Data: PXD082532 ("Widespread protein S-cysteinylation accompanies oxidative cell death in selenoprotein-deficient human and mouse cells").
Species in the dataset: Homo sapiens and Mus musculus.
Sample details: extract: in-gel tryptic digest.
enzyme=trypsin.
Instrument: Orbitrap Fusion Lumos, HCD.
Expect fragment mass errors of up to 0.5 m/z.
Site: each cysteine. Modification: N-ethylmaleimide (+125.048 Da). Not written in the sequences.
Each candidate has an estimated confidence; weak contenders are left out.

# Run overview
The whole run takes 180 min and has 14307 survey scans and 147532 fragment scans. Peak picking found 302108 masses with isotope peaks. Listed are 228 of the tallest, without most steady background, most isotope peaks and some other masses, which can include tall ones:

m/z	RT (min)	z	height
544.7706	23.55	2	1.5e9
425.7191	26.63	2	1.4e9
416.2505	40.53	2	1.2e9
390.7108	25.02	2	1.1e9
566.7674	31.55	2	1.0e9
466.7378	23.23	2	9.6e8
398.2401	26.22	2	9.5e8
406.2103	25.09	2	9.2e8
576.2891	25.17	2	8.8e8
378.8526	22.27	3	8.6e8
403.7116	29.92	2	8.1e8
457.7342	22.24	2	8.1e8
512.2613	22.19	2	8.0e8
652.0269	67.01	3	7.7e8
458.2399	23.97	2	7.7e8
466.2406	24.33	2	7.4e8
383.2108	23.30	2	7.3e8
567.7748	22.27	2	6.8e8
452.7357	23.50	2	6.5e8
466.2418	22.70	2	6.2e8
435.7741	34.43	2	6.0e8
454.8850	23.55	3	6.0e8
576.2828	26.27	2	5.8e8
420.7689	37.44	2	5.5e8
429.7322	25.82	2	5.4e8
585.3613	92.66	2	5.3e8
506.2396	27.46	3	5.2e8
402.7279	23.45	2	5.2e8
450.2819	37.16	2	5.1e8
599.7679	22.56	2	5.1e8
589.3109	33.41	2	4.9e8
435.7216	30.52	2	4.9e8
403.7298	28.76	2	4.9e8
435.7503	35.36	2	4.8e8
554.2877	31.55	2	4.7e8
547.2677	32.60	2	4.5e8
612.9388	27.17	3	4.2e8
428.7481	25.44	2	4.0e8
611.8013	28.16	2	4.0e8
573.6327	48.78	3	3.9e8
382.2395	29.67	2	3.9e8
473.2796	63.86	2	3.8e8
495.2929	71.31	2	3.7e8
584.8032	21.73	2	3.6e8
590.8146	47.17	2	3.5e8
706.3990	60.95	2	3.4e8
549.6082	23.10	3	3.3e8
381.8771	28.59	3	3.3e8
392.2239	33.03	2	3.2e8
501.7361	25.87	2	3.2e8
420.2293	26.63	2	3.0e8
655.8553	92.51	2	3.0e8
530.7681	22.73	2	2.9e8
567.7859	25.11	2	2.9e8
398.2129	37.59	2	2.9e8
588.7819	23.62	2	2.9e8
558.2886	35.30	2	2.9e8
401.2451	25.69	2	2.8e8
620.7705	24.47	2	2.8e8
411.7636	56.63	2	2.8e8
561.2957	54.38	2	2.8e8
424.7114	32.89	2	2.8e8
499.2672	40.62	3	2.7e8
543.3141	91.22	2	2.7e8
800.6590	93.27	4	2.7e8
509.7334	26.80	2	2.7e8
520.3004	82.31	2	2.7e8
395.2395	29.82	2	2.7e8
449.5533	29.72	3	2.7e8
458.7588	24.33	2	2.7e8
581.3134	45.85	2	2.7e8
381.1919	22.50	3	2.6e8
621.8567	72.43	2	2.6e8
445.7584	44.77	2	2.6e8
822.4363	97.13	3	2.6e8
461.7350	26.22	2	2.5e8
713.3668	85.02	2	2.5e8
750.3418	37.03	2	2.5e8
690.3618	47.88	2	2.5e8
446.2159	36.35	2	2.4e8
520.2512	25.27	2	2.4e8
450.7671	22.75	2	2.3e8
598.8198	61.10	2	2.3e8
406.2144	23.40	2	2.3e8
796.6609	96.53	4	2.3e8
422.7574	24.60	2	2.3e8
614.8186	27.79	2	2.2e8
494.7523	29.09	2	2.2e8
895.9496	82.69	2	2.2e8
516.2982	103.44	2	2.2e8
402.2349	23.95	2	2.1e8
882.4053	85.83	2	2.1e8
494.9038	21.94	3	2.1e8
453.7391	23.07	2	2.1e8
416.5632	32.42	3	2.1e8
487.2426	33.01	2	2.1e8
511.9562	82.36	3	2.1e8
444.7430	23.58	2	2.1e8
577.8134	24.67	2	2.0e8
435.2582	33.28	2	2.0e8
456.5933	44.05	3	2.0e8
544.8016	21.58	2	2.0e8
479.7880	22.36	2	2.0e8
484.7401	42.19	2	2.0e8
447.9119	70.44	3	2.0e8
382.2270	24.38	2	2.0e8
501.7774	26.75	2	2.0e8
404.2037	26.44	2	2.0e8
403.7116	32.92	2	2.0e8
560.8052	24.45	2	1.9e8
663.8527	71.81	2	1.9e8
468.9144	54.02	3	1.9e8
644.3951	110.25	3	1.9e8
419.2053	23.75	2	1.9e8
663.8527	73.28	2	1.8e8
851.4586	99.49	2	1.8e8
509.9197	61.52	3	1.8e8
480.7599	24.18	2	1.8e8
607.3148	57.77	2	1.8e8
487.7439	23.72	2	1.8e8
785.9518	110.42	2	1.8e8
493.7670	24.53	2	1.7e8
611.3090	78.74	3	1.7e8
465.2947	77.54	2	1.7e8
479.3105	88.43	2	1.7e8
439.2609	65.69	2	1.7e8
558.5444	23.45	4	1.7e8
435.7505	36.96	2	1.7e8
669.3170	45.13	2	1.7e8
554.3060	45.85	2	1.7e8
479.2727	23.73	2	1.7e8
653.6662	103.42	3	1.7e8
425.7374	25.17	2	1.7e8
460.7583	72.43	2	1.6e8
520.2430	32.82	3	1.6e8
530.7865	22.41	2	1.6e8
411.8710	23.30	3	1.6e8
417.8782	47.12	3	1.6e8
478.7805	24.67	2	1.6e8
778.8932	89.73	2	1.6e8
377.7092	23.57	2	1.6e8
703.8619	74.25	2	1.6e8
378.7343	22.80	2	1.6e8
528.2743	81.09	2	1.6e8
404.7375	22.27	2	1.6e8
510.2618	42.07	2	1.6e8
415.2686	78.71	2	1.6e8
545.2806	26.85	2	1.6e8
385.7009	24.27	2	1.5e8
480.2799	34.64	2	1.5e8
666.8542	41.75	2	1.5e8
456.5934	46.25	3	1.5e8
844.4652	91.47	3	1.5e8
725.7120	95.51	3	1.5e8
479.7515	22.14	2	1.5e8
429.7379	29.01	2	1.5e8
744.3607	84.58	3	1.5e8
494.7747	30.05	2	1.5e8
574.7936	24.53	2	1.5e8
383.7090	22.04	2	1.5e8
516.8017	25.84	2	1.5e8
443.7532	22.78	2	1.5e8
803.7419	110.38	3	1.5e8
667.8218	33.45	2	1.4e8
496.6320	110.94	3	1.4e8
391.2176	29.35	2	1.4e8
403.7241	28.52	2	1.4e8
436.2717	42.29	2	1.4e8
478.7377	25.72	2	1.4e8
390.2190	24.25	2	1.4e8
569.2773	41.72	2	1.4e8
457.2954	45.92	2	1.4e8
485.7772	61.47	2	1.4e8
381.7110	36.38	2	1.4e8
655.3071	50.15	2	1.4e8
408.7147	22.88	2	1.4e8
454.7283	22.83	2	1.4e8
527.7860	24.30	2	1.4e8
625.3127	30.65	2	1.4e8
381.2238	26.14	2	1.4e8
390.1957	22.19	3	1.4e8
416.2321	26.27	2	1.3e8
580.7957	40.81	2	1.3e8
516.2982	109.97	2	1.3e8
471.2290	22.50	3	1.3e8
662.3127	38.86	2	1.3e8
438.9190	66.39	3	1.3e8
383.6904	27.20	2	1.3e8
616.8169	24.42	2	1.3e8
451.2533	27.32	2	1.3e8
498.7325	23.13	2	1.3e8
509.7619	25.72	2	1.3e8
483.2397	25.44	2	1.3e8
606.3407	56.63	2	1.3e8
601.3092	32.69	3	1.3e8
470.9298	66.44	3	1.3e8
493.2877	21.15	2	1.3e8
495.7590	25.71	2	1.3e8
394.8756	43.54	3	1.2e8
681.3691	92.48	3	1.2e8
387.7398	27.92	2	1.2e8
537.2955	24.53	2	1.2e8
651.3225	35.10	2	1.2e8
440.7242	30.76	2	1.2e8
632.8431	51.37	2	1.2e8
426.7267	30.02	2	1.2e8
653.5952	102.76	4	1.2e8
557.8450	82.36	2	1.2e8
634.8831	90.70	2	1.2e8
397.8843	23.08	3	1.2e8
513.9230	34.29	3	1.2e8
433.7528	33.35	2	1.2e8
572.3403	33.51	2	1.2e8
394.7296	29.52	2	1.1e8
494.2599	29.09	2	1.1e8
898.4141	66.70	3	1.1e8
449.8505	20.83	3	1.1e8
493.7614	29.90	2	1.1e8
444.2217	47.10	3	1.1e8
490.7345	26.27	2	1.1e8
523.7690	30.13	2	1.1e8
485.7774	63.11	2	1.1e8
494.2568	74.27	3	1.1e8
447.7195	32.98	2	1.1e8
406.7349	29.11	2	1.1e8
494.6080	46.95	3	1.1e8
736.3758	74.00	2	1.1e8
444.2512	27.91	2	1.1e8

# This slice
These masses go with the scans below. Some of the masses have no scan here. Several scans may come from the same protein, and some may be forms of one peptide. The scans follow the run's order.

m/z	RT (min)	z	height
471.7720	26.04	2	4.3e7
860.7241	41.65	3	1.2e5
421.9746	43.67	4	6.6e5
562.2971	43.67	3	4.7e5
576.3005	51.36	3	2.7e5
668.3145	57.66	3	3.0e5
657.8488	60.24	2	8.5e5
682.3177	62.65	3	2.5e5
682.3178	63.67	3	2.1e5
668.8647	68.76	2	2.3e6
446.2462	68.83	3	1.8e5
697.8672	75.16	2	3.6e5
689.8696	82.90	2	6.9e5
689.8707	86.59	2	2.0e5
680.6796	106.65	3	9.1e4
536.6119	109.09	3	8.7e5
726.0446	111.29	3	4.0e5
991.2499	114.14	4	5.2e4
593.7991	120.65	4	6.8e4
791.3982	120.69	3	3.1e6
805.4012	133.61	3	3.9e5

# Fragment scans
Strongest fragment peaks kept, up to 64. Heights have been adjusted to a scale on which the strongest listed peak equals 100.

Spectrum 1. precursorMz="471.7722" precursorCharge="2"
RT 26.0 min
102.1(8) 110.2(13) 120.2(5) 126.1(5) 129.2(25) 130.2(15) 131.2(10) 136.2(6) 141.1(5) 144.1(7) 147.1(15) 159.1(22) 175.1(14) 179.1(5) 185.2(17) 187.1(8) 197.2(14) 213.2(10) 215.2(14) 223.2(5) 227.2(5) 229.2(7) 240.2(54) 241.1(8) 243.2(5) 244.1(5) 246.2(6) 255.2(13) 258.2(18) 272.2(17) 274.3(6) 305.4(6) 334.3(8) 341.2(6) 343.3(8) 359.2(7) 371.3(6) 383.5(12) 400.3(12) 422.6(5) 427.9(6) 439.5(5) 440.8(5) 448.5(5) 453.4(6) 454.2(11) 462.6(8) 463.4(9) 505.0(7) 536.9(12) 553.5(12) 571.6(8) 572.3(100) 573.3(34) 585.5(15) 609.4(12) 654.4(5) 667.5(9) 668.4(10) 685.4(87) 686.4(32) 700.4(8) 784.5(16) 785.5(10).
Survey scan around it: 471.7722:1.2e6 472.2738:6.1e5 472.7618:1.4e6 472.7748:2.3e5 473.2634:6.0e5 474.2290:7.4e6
Interpreted peaks: 175.1 y1, 272.2 y2, 400.3 y3, 685.4 y6, 343.3 y6++, 258.2 b2, 359.2 b3, 255.2 y2-NH3, 667.5 y6-H2O, 668.4 y6-NH3, 240.2 b2-H2O, 341.2 b3-H2O, 454.2 b4-H2O, 654.4 b6-NH3, 686.4 y6 isotope
Match: QETLAKPR
Probability: 0.80
Runners-up: something else, 0.20

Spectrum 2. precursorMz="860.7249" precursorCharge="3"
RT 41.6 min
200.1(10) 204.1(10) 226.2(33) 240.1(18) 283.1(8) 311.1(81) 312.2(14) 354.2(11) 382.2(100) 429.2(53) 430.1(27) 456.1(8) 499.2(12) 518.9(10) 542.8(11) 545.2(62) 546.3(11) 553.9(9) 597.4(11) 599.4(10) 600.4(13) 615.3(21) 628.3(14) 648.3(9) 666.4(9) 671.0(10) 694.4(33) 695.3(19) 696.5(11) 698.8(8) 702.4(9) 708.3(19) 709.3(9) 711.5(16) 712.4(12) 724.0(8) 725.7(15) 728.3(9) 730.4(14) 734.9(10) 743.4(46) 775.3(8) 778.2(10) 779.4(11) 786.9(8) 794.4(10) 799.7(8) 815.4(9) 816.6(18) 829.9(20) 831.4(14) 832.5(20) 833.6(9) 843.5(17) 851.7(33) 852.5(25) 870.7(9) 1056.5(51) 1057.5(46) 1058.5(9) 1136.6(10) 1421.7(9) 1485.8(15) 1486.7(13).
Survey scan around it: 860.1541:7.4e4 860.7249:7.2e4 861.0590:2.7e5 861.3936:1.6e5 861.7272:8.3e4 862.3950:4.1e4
Interpreted peaks: 204.1 y2, 429.2 y4, 597.4 y6, 694.4 y7, 831.4 y8, 1056.5 y10, 1485.8 y14, 743.4 y14++, 786.9 y15++, 240.1 b2, 311.1 b3, 382.2 b4, 545.2 b5, 708.3 b6, 779.4 b7, 283.1 a3, 354.2 a4, 546.3 b5 isotope, 695.3 y7 isotope, 709.3 b6 isotope, 1486.7 y14 isotope
Match: (-17.03)-QQAAYYAQTSPQGM(+15.99)PQHPPAPQGQ
Probability: 0.99
Protein: Far upstream element-binding protein 1 (FUBP1, Q96AE4, Homo sapiens)

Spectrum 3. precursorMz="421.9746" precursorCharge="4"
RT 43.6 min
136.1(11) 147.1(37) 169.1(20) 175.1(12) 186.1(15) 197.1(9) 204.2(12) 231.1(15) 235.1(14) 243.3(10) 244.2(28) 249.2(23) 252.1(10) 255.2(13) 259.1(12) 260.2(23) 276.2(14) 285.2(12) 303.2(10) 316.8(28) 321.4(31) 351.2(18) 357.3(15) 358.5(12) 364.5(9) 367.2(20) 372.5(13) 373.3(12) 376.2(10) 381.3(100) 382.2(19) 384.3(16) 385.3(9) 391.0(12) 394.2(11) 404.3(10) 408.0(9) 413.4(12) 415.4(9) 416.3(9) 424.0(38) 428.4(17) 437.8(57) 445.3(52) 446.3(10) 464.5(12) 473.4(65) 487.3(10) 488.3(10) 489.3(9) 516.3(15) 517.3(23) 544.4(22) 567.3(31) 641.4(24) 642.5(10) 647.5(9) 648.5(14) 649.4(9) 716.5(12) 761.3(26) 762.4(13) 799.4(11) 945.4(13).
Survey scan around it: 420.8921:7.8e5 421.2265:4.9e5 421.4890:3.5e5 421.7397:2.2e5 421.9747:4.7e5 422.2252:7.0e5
Interpreted peaks: 147.1 y1, 260.2 y2, 445.3 y4, 544.4 y5, 641.4 y6, 321.4 y6++, 252.1 b2, 367.2 b3, 316.8 b5++, 761.3 b6, 437.8 b7++, 945.4 b8, 473.4 b8++, 235.1 b2-NH3, 647.5 b12-H2O++, 381.3 b6++ or b10+++, 446.3 y4 isotope, 642.5 y6 isotope, 762.4 b6 isotope
Match: NHDHQEIAVPVANLK
Probability: 0.99
Protein: Nucleoplasmin-3 (NPM3, O75607, Homo sapiens)

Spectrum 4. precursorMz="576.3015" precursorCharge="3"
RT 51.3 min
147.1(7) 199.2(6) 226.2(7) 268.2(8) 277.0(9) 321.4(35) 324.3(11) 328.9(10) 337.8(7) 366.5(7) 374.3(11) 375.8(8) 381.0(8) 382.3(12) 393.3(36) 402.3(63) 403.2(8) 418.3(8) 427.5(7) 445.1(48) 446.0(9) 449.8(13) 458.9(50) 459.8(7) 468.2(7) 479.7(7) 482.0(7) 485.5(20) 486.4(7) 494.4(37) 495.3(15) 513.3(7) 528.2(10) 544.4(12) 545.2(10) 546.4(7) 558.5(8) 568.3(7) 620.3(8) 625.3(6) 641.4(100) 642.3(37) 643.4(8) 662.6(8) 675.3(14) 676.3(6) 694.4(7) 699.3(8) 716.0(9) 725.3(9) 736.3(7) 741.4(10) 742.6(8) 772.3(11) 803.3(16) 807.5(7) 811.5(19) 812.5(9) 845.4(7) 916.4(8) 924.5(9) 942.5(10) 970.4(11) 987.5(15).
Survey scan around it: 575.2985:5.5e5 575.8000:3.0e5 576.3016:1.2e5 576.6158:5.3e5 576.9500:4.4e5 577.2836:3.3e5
Relative to scan 3, this peptide measures about 42.01 Da heavier. Shared peaks include that scan's y1, y4, y5, y6 and y6++. Moved by the same mass, divided by the ion's charge: scan 3's b5++ to 337.8, b6 to 803.3, b7++ to 458.9, b8 to 987.5, b8++ to 494.4.
Interpreted peaks: 147.1 y1, 374.3 y3, 445.1 y4, 544.4 y5, 641.4 y6, 321.4 y6++, 811.5 y8, 924.5 y9, 337.8 b5++, 803.3 b6, 402.3 b6++, 916.4 b7, 458.9 b7++, 987.5 b8, 494.4 b8++, 528.2 b4-H2O, 449.8 b7-H2O++, 485.5 b8-H2O++, 446.0 y4 isotope, 642.3 y6 isotope, 812.5 y8 isotope
Match: (+42.01)-NHDHQEIAVPVANLK
Probability: 0.55
Runners-up: something else, 0.45
Protein: Nucleoplasmin-3 (NPM3, O75607, Homo sapiens), if the peptide is right

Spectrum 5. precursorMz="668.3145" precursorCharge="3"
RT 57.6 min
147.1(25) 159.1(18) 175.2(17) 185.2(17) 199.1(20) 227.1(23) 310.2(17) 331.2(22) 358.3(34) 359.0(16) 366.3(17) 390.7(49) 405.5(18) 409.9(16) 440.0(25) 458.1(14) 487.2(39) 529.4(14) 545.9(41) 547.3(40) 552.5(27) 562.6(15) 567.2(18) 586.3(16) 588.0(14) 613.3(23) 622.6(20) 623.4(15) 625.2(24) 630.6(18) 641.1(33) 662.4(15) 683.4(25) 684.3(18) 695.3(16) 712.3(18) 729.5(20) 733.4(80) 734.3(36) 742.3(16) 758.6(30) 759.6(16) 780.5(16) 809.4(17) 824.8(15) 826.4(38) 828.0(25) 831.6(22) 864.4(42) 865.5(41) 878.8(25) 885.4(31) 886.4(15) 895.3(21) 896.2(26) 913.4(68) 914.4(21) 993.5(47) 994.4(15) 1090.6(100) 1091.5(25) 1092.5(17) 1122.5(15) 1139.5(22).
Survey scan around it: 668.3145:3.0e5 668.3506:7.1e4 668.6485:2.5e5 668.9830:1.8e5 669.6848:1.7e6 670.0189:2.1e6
Interpreted peaks: 147.1 y1, 331.2 y3, 547.3 y5, 733.4 y6, 864.4 y7, 993.5 y8, 1090.6 y9, 545.9 y9++, 758.6 y14++, 487.2 b4, 712.3 b7, 826.4 b8, 913.4 b9, 1139.5 b11, 567.2 b5-NH3, 695.3 b7-NH3, 613.3 a6, 828.0 b15-H2O++ or y15-H2O++, 662.4 p-H2O+++, 159.1 imm W, 734.3 y6 isotope, 914.4 b9 isotope, 994.4 y8 isotope, 1091.5 y9 isotope
Match: DNTRPGANSPEMWSEAIK
Probability: 0.99
Protein: ATP-dependent RNA helicase DDX1 (DDX1, Q92499, Homo sapiens)

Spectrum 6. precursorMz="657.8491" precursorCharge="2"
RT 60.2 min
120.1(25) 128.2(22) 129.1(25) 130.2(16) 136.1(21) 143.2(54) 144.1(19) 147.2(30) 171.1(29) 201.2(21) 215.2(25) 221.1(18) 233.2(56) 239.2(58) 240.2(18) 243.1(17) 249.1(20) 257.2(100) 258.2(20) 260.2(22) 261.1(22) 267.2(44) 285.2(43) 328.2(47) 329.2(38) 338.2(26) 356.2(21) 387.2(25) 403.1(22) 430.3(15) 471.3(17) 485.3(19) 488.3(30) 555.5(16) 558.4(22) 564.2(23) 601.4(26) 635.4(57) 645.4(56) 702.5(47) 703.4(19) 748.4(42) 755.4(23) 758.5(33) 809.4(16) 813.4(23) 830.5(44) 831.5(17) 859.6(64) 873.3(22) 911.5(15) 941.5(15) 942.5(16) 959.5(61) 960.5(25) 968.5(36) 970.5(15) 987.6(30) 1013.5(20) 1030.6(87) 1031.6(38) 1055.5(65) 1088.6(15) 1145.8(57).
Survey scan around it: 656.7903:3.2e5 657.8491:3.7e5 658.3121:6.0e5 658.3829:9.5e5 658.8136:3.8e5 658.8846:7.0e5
Interpreted peaks: 147.2 y1, 260.2 y2, 488.3 y4, 601.4 y5, 702.5 y6, 830.5 y7, 959.5 y8, 1030.6 y9, 285.2 b2, 356.2 b3, 485.3 b4, 941.5 b8, 1055.5 b9, 129.1 y1-H2O, 813.4 y7-NH3, 1013.5 y9-NH3, 267.2 b2-H2O, 338.2 b3-H2O, 809.4 b7-H2O, 257.2 a2, 328.2 a3, 471.3 y4-NH3 or y8-H2O++, 703.4 y6 isotope, 831.5 y7 isotope, 960.5 y8 isotope, 1031.6 y9 isotope
Match: (+42.01)-ELAEQTLNNIK
Probability: 0.60
Runners-up: something else, 0.40
Protein: ATP-dependent RNA helicase DDX1 (DDX1, Q92499, Homo sapiens), if the peptide is right

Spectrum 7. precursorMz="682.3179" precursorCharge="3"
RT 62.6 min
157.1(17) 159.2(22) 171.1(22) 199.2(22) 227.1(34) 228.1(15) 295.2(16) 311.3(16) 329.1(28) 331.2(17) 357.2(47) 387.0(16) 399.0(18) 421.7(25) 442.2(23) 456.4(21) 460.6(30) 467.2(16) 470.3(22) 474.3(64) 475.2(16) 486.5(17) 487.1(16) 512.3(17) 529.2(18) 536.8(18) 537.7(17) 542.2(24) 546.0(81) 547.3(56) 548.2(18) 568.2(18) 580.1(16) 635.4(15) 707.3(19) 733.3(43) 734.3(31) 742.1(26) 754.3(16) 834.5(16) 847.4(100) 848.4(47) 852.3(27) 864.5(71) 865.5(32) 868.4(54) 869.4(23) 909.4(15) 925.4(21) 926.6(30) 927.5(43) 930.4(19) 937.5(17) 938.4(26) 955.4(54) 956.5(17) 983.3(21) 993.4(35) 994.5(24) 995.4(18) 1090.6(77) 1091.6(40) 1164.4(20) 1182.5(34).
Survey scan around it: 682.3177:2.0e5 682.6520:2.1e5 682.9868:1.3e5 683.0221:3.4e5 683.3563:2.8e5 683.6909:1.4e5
Interpreted peaks: 331.2 y3, 733.3 y6, 864.5 y7, 993.4 y8, 1090.6 y9, 546.0 y9++, 529.2 b4, 754.3 b7, 868.4 b8, 955.4 b9, 442.2 y4-H2O, 512.3 b4-NH3, 159.2 imm W, 865.5 y7 isotope, 869.4 b8 isotope, 956.5 b9 isotope, 994.5 y8 isotope, 1091.6 y9 isotope
Match: (+42.01)-DNTRPGANSPEMWSEAIK
Probability: 0.40
Runners-up: something else, 0.60
Protein: ATP-dependent RNA helicase DDX1 (DDX1, Q92499, Homo sapiens), if the peptide is right

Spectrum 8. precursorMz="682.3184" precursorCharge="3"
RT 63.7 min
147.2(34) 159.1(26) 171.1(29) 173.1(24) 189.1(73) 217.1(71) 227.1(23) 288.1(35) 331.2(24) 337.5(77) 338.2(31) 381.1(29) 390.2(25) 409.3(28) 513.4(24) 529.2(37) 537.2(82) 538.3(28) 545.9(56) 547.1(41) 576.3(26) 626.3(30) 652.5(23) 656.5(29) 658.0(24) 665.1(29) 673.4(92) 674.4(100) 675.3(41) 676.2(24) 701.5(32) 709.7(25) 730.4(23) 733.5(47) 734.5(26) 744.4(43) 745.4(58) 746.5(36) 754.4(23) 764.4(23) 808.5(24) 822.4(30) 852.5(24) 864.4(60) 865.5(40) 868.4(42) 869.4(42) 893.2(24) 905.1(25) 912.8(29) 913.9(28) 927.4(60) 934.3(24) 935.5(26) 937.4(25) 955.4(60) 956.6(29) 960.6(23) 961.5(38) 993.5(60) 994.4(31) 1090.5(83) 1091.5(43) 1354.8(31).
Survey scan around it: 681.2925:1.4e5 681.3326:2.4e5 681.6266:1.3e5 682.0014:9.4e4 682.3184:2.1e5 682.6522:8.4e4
Relative to scan 5, this peptide measures about 42.01 Da heavier. Shared peaks include scan 5's y1, y3, y5, y6, y7, y8, y9 and y9++. Shifted by that mass: that scan's b4 to 529.2, b7 to 754.4, b8 to 868.4, b9 to 955.4.
Interpreted peaks: 147.2 y1, 331.2 y3, 547.1 y5, 733.5 y6, 864.4 y7, 993.5 y8, 1090.5 y9, 545.9 y9++, 529.2 b4, 626.3 b5, 754.4 b7, 868.4 b8, 955.4 b9, 935.5 y17-H2O++, 937.4 b9-H2O, 159.1 imm W, 734.5 y6 isotope, 865.5 y7 isotope, 956.6 b9 isotope, 994.4 y8 isotope, 1091.5 y9 isotope
Match: (+42.01)-DNTRPGANSPEMWSEAIK
Probability: 0.75
Runners-up: something else, 0.25
Protein: ATP-dependent RNA helicase DDX1 (DDX1, Q92499, Homo sapiens), if the peptide is right

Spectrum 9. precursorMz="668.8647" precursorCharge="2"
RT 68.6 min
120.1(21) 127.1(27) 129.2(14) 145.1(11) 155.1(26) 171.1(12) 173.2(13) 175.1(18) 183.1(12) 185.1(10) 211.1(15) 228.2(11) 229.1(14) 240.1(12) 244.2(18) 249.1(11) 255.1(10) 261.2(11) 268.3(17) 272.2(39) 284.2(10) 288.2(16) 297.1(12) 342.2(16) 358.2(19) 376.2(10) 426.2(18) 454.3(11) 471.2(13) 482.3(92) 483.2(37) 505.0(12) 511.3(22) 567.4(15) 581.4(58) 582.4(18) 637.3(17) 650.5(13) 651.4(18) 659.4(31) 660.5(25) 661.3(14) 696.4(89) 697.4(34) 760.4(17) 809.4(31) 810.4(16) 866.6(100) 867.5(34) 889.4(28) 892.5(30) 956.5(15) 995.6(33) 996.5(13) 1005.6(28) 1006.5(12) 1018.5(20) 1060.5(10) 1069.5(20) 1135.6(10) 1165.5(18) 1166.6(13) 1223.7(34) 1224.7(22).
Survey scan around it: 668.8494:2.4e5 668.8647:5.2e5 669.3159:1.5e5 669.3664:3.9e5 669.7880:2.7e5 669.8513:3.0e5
Interpreted peaks: 175.1 y1, 272.2 y2, 482.3 y4, 581.4 y5, 696.4 y6, 809.4 y7, 866.6 y8, 995.6 y9, 1166.6 y11, 1223.7 y12, 171.1 b2, 228.2 b3, 342.2 b4, 471.2 b5, 454.3 b5-NH3, 511.3 b6-NH3, 659.4 p-H2O++, 483.2 y4 isotope, 582.4 y5 isotope, 697.4 y6 isotope, 810.4 y7 isotope, 867.5 y8 isotope, 996.5 y9 isotope, 1224.7 y12 isotope
Match: IGGNEGIDVPIPR
Probability: 0.99
Protein: Far upstream element-binding protein 1 (FUBP1, Q96AE4, Homo sapiens)

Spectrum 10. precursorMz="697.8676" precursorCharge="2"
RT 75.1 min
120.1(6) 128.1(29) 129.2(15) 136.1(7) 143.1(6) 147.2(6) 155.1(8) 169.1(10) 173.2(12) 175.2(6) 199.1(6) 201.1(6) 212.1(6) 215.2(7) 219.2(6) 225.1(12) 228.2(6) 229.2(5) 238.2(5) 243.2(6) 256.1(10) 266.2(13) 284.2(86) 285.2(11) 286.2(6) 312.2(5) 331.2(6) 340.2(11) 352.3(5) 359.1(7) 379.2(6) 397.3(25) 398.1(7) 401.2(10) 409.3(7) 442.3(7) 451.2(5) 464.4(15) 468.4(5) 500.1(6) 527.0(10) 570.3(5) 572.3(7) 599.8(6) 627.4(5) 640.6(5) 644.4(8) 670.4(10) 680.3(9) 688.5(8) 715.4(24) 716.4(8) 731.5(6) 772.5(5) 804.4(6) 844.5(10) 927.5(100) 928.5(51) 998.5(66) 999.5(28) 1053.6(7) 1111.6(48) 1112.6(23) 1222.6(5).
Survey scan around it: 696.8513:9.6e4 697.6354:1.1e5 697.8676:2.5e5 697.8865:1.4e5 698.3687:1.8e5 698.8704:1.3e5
Interpreted peaks: 175.2 y1, 401.2 y3, 715.4 y7, 927.5 y9, 464.4 y9++, 998.5 y10, 1111.6 y11, 284.2 b2, 397.3 b3, 468.4 b4, 680.3 b6, 1222.6 y12-NH3, 266.2 b2-H2O, 379.2 b3-H2O, 451.2 b4-NH3, 128.1 a1, 256.1 a2, 398.1 b3 isotope, 716.4 y7 isotope, 928.5 y9 isotope, 999.5 y10 isotope, 1112.6 y11 isotope
Match: (+42.01)-IQIAPDSGGLPER
Probability: 0.60
Runners-up: something else, 0.40
Protein: Far upstream element-binding protein 1 (FUBP1, Q96AE4, Homo sapiens), if the peptide is right

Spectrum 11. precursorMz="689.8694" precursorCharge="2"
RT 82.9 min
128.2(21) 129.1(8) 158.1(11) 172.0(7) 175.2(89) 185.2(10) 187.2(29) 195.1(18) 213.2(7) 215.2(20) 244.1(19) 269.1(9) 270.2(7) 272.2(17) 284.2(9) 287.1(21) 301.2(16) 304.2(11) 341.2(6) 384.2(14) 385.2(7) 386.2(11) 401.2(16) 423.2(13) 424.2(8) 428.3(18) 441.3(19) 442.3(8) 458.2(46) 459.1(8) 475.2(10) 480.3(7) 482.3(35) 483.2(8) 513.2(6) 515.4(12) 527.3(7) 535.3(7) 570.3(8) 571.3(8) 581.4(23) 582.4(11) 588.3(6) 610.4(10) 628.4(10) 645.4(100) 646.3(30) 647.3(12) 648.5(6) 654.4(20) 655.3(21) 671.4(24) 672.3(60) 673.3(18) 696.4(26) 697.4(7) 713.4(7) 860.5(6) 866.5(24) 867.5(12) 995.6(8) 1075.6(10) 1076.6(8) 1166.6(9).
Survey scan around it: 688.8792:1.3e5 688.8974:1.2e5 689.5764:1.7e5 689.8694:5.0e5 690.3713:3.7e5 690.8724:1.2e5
Against scan 9, the neutral mass is about 42.01 Da heavier. The peaks in common include scan 9's y1, y2, y4, y5, y6, y8, y9 and y11. Moved by the same mass: that scan's b2 to 213.2, b3 to 270.2, b4 to 384.2, b5 to 513.2.
Interpreted peaks: 175.2 y1, 272.2 y2, 482.3 y4, 581.4 y5, 696.4 y6, 866.5 y8, 995.6 y9, 1166.6 y11, 213.2 b2, 270.2 b3, 384.2 b4, 513.2 b5, 570.3 b6, 158.1 y1-NH3, 195.1 b2-H2O, 128.2 a1, 185.2 a2, 655.3 a7, 483.2 y4 isotope, 582.4 y5 isotope, 697.4 y6 isotope, 867.5 y8 isotope
Match: (+42.01)-IGGNEGIDVPIPR
Probability: 0.85
Runners-up: something else, 0.15
Protein: Far upstream element-binding protein 1 (FUBP1, Q96AE4, Homo sapiens)

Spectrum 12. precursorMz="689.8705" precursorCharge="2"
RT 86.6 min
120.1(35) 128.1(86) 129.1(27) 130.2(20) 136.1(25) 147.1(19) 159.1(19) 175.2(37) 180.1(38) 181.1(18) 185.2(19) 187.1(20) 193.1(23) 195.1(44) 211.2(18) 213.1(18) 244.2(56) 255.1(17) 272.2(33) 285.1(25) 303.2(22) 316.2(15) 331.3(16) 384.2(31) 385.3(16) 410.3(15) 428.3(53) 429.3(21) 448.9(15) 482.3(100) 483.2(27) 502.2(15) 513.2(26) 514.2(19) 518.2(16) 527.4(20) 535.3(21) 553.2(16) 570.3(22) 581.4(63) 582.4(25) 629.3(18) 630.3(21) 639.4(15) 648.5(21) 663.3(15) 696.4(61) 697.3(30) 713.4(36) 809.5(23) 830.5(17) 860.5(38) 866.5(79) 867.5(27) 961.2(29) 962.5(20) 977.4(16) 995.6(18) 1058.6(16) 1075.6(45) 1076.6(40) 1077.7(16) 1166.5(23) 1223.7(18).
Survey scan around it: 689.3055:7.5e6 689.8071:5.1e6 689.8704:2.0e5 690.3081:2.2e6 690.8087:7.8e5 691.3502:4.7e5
Same precursor as scan 11, but 4 min later. The peaks in common include scan 11's y1, y2, y4, y5, y6, y8, y9 and y11.
Interpreted peaks: 175.2 y1, 272.2 y2, 385.3 y3, 482.3 y4, 581.4 y5, 696.4 y6, 809.5 y7, 866.5 y8, 995.6 y9, 1166.5 y11, 1223.7 y12, 213.1 b2, 384.2 b4, 513.2 b5, 570.3 b6, 195.1 b2-H2O, 553.2 b6-NH3, 977.4 b10-NH3, 128.1 a1, 185.2 a2, 483.2 y4 isotope, 582.4 y5 isotope, 697.3 y6 isotope, 867.5 y8 isotope
Match: (+42.01)-IGGNEGIDVPIPR
Probability: 0.85
Runners-up: something else, 0.15
Protein: Far upstream element-binding protein 1 (FUBP1, Q96AE4, Homo sapiens)

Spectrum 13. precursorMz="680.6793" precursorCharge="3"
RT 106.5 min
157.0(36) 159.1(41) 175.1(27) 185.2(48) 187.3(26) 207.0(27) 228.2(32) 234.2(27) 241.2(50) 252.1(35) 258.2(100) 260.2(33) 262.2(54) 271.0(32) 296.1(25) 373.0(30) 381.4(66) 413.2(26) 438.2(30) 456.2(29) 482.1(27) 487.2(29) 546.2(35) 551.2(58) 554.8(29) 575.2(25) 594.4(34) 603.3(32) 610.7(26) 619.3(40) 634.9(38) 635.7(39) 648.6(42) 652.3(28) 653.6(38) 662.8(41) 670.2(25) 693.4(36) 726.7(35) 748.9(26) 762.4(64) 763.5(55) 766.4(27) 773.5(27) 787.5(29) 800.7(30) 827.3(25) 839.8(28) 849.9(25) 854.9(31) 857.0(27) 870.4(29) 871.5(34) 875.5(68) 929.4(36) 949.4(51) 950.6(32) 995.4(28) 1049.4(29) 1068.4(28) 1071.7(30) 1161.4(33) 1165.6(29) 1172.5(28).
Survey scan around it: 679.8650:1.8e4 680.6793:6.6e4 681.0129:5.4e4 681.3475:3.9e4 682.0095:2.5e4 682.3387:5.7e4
Interpreted peaks: 234.2 y2, 381.4 y3, 296.1 y5++, 648.6 y6, 762.4 y7, 875.5 y8, 438.2 y8++, 1161.4 y12, 619.3 b5, 1165.6 b11, 258.2 a2, 159.1 imm W
Match: WVLYGLM(+15.99)GGGDINGPLFSK
Probability: 0.90
Protein: Quinone oxidoreductase PIG3 (TP53I3, Q53FA7, Homo sapiens)

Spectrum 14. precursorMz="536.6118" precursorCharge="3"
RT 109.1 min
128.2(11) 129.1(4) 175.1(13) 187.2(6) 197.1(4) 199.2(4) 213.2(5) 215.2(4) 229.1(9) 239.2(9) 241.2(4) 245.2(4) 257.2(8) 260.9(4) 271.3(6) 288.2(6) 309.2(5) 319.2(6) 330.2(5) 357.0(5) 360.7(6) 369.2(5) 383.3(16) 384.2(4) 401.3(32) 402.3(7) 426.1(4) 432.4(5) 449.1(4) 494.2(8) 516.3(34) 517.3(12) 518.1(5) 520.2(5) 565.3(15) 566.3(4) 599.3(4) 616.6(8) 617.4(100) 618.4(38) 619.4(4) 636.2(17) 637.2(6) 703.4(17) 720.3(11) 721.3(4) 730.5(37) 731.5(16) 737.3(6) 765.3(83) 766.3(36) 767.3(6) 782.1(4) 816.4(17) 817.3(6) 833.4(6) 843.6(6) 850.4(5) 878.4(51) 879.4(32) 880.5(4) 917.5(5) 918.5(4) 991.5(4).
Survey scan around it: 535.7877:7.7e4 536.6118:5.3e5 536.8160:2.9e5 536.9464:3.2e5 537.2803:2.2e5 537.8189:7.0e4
Interpreted peaks: 175.1 y1, 288.2 y2, 401.3 y3, 516.3 y4, 617.4 y5, 309.2 y5++, 730.5 y6, 843.6 y7, 357.0 b2, 494.2 b3, 565.3 b4, 636.2 b5, 765.3 b6, 878.4 b7, 991.5 b8, 599.3 y5-H2O, 383.3 b6++ or y3-H2O, 402.3 y3 isotope, 517.3 y4 isotope, 566.3 b4 isotope, 618.4 y5 isotope, 637.2 b5 isotope, 731.5 y6 isotope, 766.3 b6 isotope, 879.4 b7 isotope
Match: CQHAAEIITDLLR
Probability: 0.99
Protein: Far upstream element-binding protein 1 (FUBP1, Q96AE4, Homo sapiens)

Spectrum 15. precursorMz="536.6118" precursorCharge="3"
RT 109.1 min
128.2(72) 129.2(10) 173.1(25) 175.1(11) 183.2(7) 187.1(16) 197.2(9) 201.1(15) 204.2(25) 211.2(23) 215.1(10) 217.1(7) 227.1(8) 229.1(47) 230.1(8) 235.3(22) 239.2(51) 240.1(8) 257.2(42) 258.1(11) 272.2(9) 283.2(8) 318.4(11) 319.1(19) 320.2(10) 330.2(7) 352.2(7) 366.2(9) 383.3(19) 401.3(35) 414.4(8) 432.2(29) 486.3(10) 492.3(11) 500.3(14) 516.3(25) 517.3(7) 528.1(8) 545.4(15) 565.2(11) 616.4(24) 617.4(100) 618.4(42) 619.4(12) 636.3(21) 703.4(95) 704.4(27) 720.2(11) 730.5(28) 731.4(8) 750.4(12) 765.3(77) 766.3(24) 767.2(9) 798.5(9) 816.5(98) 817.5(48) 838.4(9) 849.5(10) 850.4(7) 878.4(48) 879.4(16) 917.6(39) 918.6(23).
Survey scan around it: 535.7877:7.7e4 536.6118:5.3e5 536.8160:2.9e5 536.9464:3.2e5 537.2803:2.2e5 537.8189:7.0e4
The same precursor as scan 14 and at about the same time. Recurring here: that scan's b5, b6, b7, y1, y3, y4, y5 and y6.
Interpreted peaks: 175.1 y1, 401.3 y3, 516.3 y4, 617.4 y5, 730.5 y6, 565.2 b4, 283.2 b4++, 636.3 b5, 765.3 b6, 878.4 b7, 201.1 a1, 383.3 b6++ or y3-H2O, 517.3 y4 isotope, 618.4 y5 isotope, 731.4 y6 isotope, 766.3 b6 isotope, 879.4 b7 isotope
Match: CQHAAEIITDLLR
Probability: 0.99
Protein: Far upstream element-binding protein 1 (FUBP1, Q96AE4, Homo sapiens)

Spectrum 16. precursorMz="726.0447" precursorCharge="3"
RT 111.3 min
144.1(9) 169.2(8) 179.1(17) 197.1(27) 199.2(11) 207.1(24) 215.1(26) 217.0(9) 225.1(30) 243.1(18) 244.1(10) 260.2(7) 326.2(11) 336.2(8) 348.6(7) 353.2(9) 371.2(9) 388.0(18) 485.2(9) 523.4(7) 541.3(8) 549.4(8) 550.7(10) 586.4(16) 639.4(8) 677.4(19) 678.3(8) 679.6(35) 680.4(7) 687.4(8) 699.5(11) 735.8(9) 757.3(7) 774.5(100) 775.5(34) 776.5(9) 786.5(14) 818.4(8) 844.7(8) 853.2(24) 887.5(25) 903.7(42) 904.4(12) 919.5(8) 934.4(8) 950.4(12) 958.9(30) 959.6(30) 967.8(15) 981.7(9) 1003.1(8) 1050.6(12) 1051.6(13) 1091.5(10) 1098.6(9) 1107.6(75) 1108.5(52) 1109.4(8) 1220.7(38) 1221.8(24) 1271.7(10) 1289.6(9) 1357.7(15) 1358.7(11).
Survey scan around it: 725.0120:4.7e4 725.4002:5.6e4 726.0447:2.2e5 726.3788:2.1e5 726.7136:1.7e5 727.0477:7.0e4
Interpreted peaks: 677.4 y5, 774.5 y6, 388.0 y6++, 887.5 y7, 1050.6 y8, 1107.6 y9, 1220.7 y10, 1357.7 y11, 679.6 y11++, 735.8 y12++, 853.2 y14++, 903.7 y15++, 967.8 y16++, 1003.1 y17++, 243.1 b2, 371.2 b3, 1289.6 b11, 757.3 y6-NH3, 225.1 b2-H2O, 353.2 b3-H2O, 541.3 b5-H2O, 1051.6 b9-H2O, 1271.7 b11-H2O, 144.1 a1, 215.1 a2, 775.5 y6 isotope, 1108.5 y9 isotope, 1221.8 y10 isotope, 1358.7 y11 isotope
Match: (+42.01)-EAQTSFLHLGYLPNQLFR
Probability: 0.60
Runners-up: something else, 0.40
Protein: ATP-dependent RNA helicase DDX1 (DDX1, Q92499, Homo sapiens), if the peptide is right

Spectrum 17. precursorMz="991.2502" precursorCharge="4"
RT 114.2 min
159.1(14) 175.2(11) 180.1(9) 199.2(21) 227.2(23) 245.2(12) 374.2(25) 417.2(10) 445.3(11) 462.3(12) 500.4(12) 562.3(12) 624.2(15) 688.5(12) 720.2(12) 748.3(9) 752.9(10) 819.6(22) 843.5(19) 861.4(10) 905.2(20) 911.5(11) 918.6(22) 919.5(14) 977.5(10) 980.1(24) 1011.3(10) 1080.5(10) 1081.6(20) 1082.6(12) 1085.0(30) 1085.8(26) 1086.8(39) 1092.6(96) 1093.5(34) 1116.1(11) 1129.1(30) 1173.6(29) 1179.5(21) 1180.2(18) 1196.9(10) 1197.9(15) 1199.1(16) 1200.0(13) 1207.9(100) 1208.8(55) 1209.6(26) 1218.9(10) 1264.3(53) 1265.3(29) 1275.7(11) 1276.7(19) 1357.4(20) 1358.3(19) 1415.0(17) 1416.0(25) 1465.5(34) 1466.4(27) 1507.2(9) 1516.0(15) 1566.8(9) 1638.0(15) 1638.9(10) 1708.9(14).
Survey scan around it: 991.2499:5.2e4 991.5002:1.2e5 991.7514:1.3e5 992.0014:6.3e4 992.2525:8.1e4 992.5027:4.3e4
Interpreted peaks: 175.2 y1, 500.4 y4, 918.6 y8, 1081.6 y9, 1218.9 y10, 1275.7 y11, 720.2 y12++, 1566.8 y13, 819.6 y14++, 1708.9 y15, 911.5 y16++, 980.1 y17++, 1085.0 y19++, 752.9 y20+++, 1179.5 y21++, 1207.9 y22++, 1264.3 y23++, 843.5 y23+++, 1357.4 y24++, 1415.0 y25++, 1465.5 y26++, 977.5 y26+++, 1516.0 y27++, 1092.6 y29+++, 1116.1 y30+++, 1173.6 y32+++, 227.2 b2, 374.2 b3, 445.3 b4, 688.5 b7, 199.2 a2, 1129.1 y20++ or y31-H2O+++, 1638.0 y14 or y29++, 159.1 imm W, 919.5 y8 isotope, 1082.6 y9 isotope
Match: ILM(+15.99)AN(+0.98)GAPFTTDWLGTSPLHLAAQYGHYSTTEVLLR
Probability: 0.90
Protein: GA-binding protein subunit beta-1 (GABPB1, Q06547, Homo sapiens)

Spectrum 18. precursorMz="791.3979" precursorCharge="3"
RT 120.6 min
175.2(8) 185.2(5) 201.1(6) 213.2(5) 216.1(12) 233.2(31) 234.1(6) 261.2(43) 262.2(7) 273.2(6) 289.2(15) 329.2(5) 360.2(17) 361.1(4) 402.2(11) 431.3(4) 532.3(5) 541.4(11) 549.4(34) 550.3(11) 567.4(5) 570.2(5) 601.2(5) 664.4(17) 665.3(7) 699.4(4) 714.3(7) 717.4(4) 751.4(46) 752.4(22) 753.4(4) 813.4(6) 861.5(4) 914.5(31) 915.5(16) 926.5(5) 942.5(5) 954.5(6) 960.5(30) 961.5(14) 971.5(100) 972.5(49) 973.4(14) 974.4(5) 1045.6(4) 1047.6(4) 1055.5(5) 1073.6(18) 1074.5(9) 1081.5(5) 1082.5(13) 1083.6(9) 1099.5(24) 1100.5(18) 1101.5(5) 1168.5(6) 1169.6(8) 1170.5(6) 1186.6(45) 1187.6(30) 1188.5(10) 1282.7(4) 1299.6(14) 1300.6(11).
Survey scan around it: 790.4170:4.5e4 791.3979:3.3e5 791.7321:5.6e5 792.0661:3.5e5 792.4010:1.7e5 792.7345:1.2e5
Interpreted peaks: 175.2 y1, 289.2 y2, 402.2 y3, 549.4 y4, 664.4 y5, 751.4 y6, 914.5 y7, 971.5 y8, 1099.5 y9, 1186.6 y10, 1299.6 y11, 261.2 b2, 360.2 b3, 717.4 b6, 960.5 b9, 1073.6 b10, 532.3 y4-NH3, 954.5 y8-NH3, 1081.5 y9-H2O, 1082.5 y9-NH3, 1169.6 y10-NH3, 1282.7 y11-NH3, 1047.6 y19-H2O++, 699.4 b6-H2O, 942.5 b9-H2O, 1055.5 b10-H2O, 233.2 a2, 361.1 b3 isotope, 550.3 y4 isotope, 665.3 y5 isotope, 752.4 y6 isotope, 915.5 y7 isotope, 961.5 b9 isotope, 972.5 y8 isotope, 1074.5 b10 isotope, 1083.6 y9-NH3 isotope, 1100.5 y9 isotope, 1170.5 y10-NH3 isotope, 1187.6 y10 isotope, 1300.6 y11 isotope
Match: FLVLDEADGLLSQGYSDFINR
Probability: 0.99
Protein: ATP-dependent RNA helicase DDX1 (DDX1, Q92499, Homo sapiens)

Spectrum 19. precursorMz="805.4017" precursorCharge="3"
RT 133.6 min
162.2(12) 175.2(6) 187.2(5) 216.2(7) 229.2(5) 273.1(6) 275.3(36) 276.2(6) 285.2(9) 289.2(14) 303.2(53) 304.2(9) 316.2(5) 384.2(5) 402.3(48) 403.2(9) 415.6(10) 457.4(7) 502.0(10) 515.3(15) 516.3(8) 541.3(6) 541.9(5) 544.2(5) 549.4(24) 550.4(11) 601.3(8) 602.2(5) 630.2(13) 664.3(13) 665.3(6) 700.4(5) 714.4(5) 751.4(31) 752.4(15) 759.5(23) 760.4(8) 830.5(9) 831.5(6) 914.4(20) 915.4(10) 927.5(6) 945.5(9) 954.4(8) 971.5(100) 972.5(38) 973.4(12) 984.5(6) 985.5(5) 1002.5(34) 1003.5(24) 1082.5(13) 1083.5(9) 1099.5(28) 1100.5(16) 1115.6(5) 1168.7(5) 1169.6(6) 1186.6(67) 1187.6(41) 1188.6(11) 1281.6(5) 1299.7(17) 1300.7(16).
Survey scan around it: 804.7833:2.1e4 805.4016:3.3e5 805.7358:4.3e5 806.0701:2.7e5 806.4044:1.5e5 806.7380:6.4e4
Against scan 18, the neutral mass is about 42.01 Da heavier. Shared peaks include scan 18's y4, y5, y6, y7, y8, y9, y10 and y11. Shifted by that mass: scan 18's b2 to 303.2, b6 to 759.5, b9 to 1002.5, b10 to 1115.6.
Interpreted peaks: 175.2 y1, 289.2 y2, 549.4 y4, 664.3 y5, 751.4 y6, 914.4 y7, 971.5 y8, 1099.5 y9, 1186.6 y10, 1299.7 y11, 303.2 b2, 515.3 b4, 630.2 b5, 759.5 b6, 830.5 b7, 945.5 b8, 1002.5 b9, 502.0 b9++, 1115.6 b10, 954.4 y8-NH3, 1082.5 y9-NH3, 1169.6 y10-NH3, 1281.6 y11-H2O, 285.2 b2-H2O, 927.5 b8-H2O, 984.5 b9-H2O, 162.2 a1, 275.3 a2 or y4++, 402.3 y3 or b3, 550.4 y4 isotope, 665.3 y5 isotope, 752.4 y6 isotope, 760.4 b6 isotope, 831.5 b7 isotope, 915.4 y7 isotope, 972.5 y8 isotope, 1003.5 b9 isotope, 1083.5 y9-NH3 isotope, 1100.5 y9 isotope, 1187.6 y10 isotope, 1300.7 y11 isotope
Match: (+42.01)-FLVLDEADGLLSQGYSDFINR
Probability: 0.75
Runners-up: something else, 0.25
Protein: ATP-dependent RNA helicase DDX1 (DDX1, Q92499, Homo sapiens), if the peptide is right

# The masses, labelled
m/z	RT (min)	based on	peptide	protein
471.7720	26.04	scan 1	QETLAKPR (uncertain)	-
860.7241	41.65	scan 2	(-17.03)-QQAAYYAQTSPQGM(+15.99)PQHPPAPQGQ	FUBP1
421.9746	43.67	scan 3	NHDHQEIAVPVANLK	NPM3
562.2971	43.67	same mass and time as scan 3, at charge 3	NHDHQEIAVPVANLK	NPM3
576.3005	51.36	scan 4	(+42.01)-NHDHQEIAVPVANLK (uncertain)	NPM3, if the peptide is right
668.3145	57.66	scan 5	DNTRPGANSPEMWSEAIK	DDX1
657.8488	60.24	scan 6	(+42.01)-ELAEQTLNNIK (uncertain)	DDX1, if the peptide is right
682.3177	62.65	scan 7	(+42.01)-DNTRPGANSPEMWSEAIK (only a guess)	DDX1, if the peptide is right
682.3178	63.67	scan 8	(+42.01)-DNTRPGANSPEMWSEAIK (uncertain)	DDX1, if the peptide is right
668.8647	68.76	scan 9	IGGNEGIDVPIPR	FUBP1
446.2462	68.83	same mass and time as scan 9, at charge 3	IGGNEGIDVPIPR	FUBP1
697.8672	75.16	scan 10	(+42.01)-IQIAPDSGGLPER (uncertain)	FUBP1, if the peptide is right
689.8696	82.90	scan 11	(+42.01)-IGGNEGIDVPIPR	FUBP1
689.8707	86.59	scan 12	(+42.01)-IGGNEGIDVPIPR	FUBP1
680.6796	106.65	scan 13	WVLYGLM(+15.99)GGGDINGPLFSK	TP53I3
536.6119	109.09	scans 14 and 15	CQHAAEIITDLLR	FUBP1
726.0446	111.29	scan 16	(+42.01)-EAQTSFLHLGYLPNQLFR (uncertain)	DDX1, if the peptide is right
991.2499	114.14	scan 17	ILM(+15.99)AN(+0.98)GAPFTTDWLGTSPLHLAAQYGHYSTTEVLLR	GABPB1
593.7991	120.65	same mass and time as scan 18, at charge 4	FLVLDEADGLLSQGYSDFINR	DDX1
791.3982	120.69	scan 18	FLVLDEADGLLSQGYSDFINR	DDX1
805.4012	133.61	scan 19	(+42.01)-FLVLDEADGLLSQGYSDFINR (uncertain)	DDX1, if the peptide is right

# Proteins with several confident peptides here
- Scans 2, 9, 11, 12, 14 and 15: 3 peptides of Far upstream element-binding protein 1 (FUBP1, Q96AE4, Homo sapiens). These scans cover residues 272-284, 332-344 and 621-644 of its 644 residues. Scan 10 may belong here too.
- Scans 5 and 18: 2 peptides of ATP-dependent RNA helicase DDX1 (DDX1, Q92499, Homo sapiens). These scans cover residues 366-386 and 473-490 of its 740 residues. Scans 6, 7, 8, 16 and 19 may belong here too.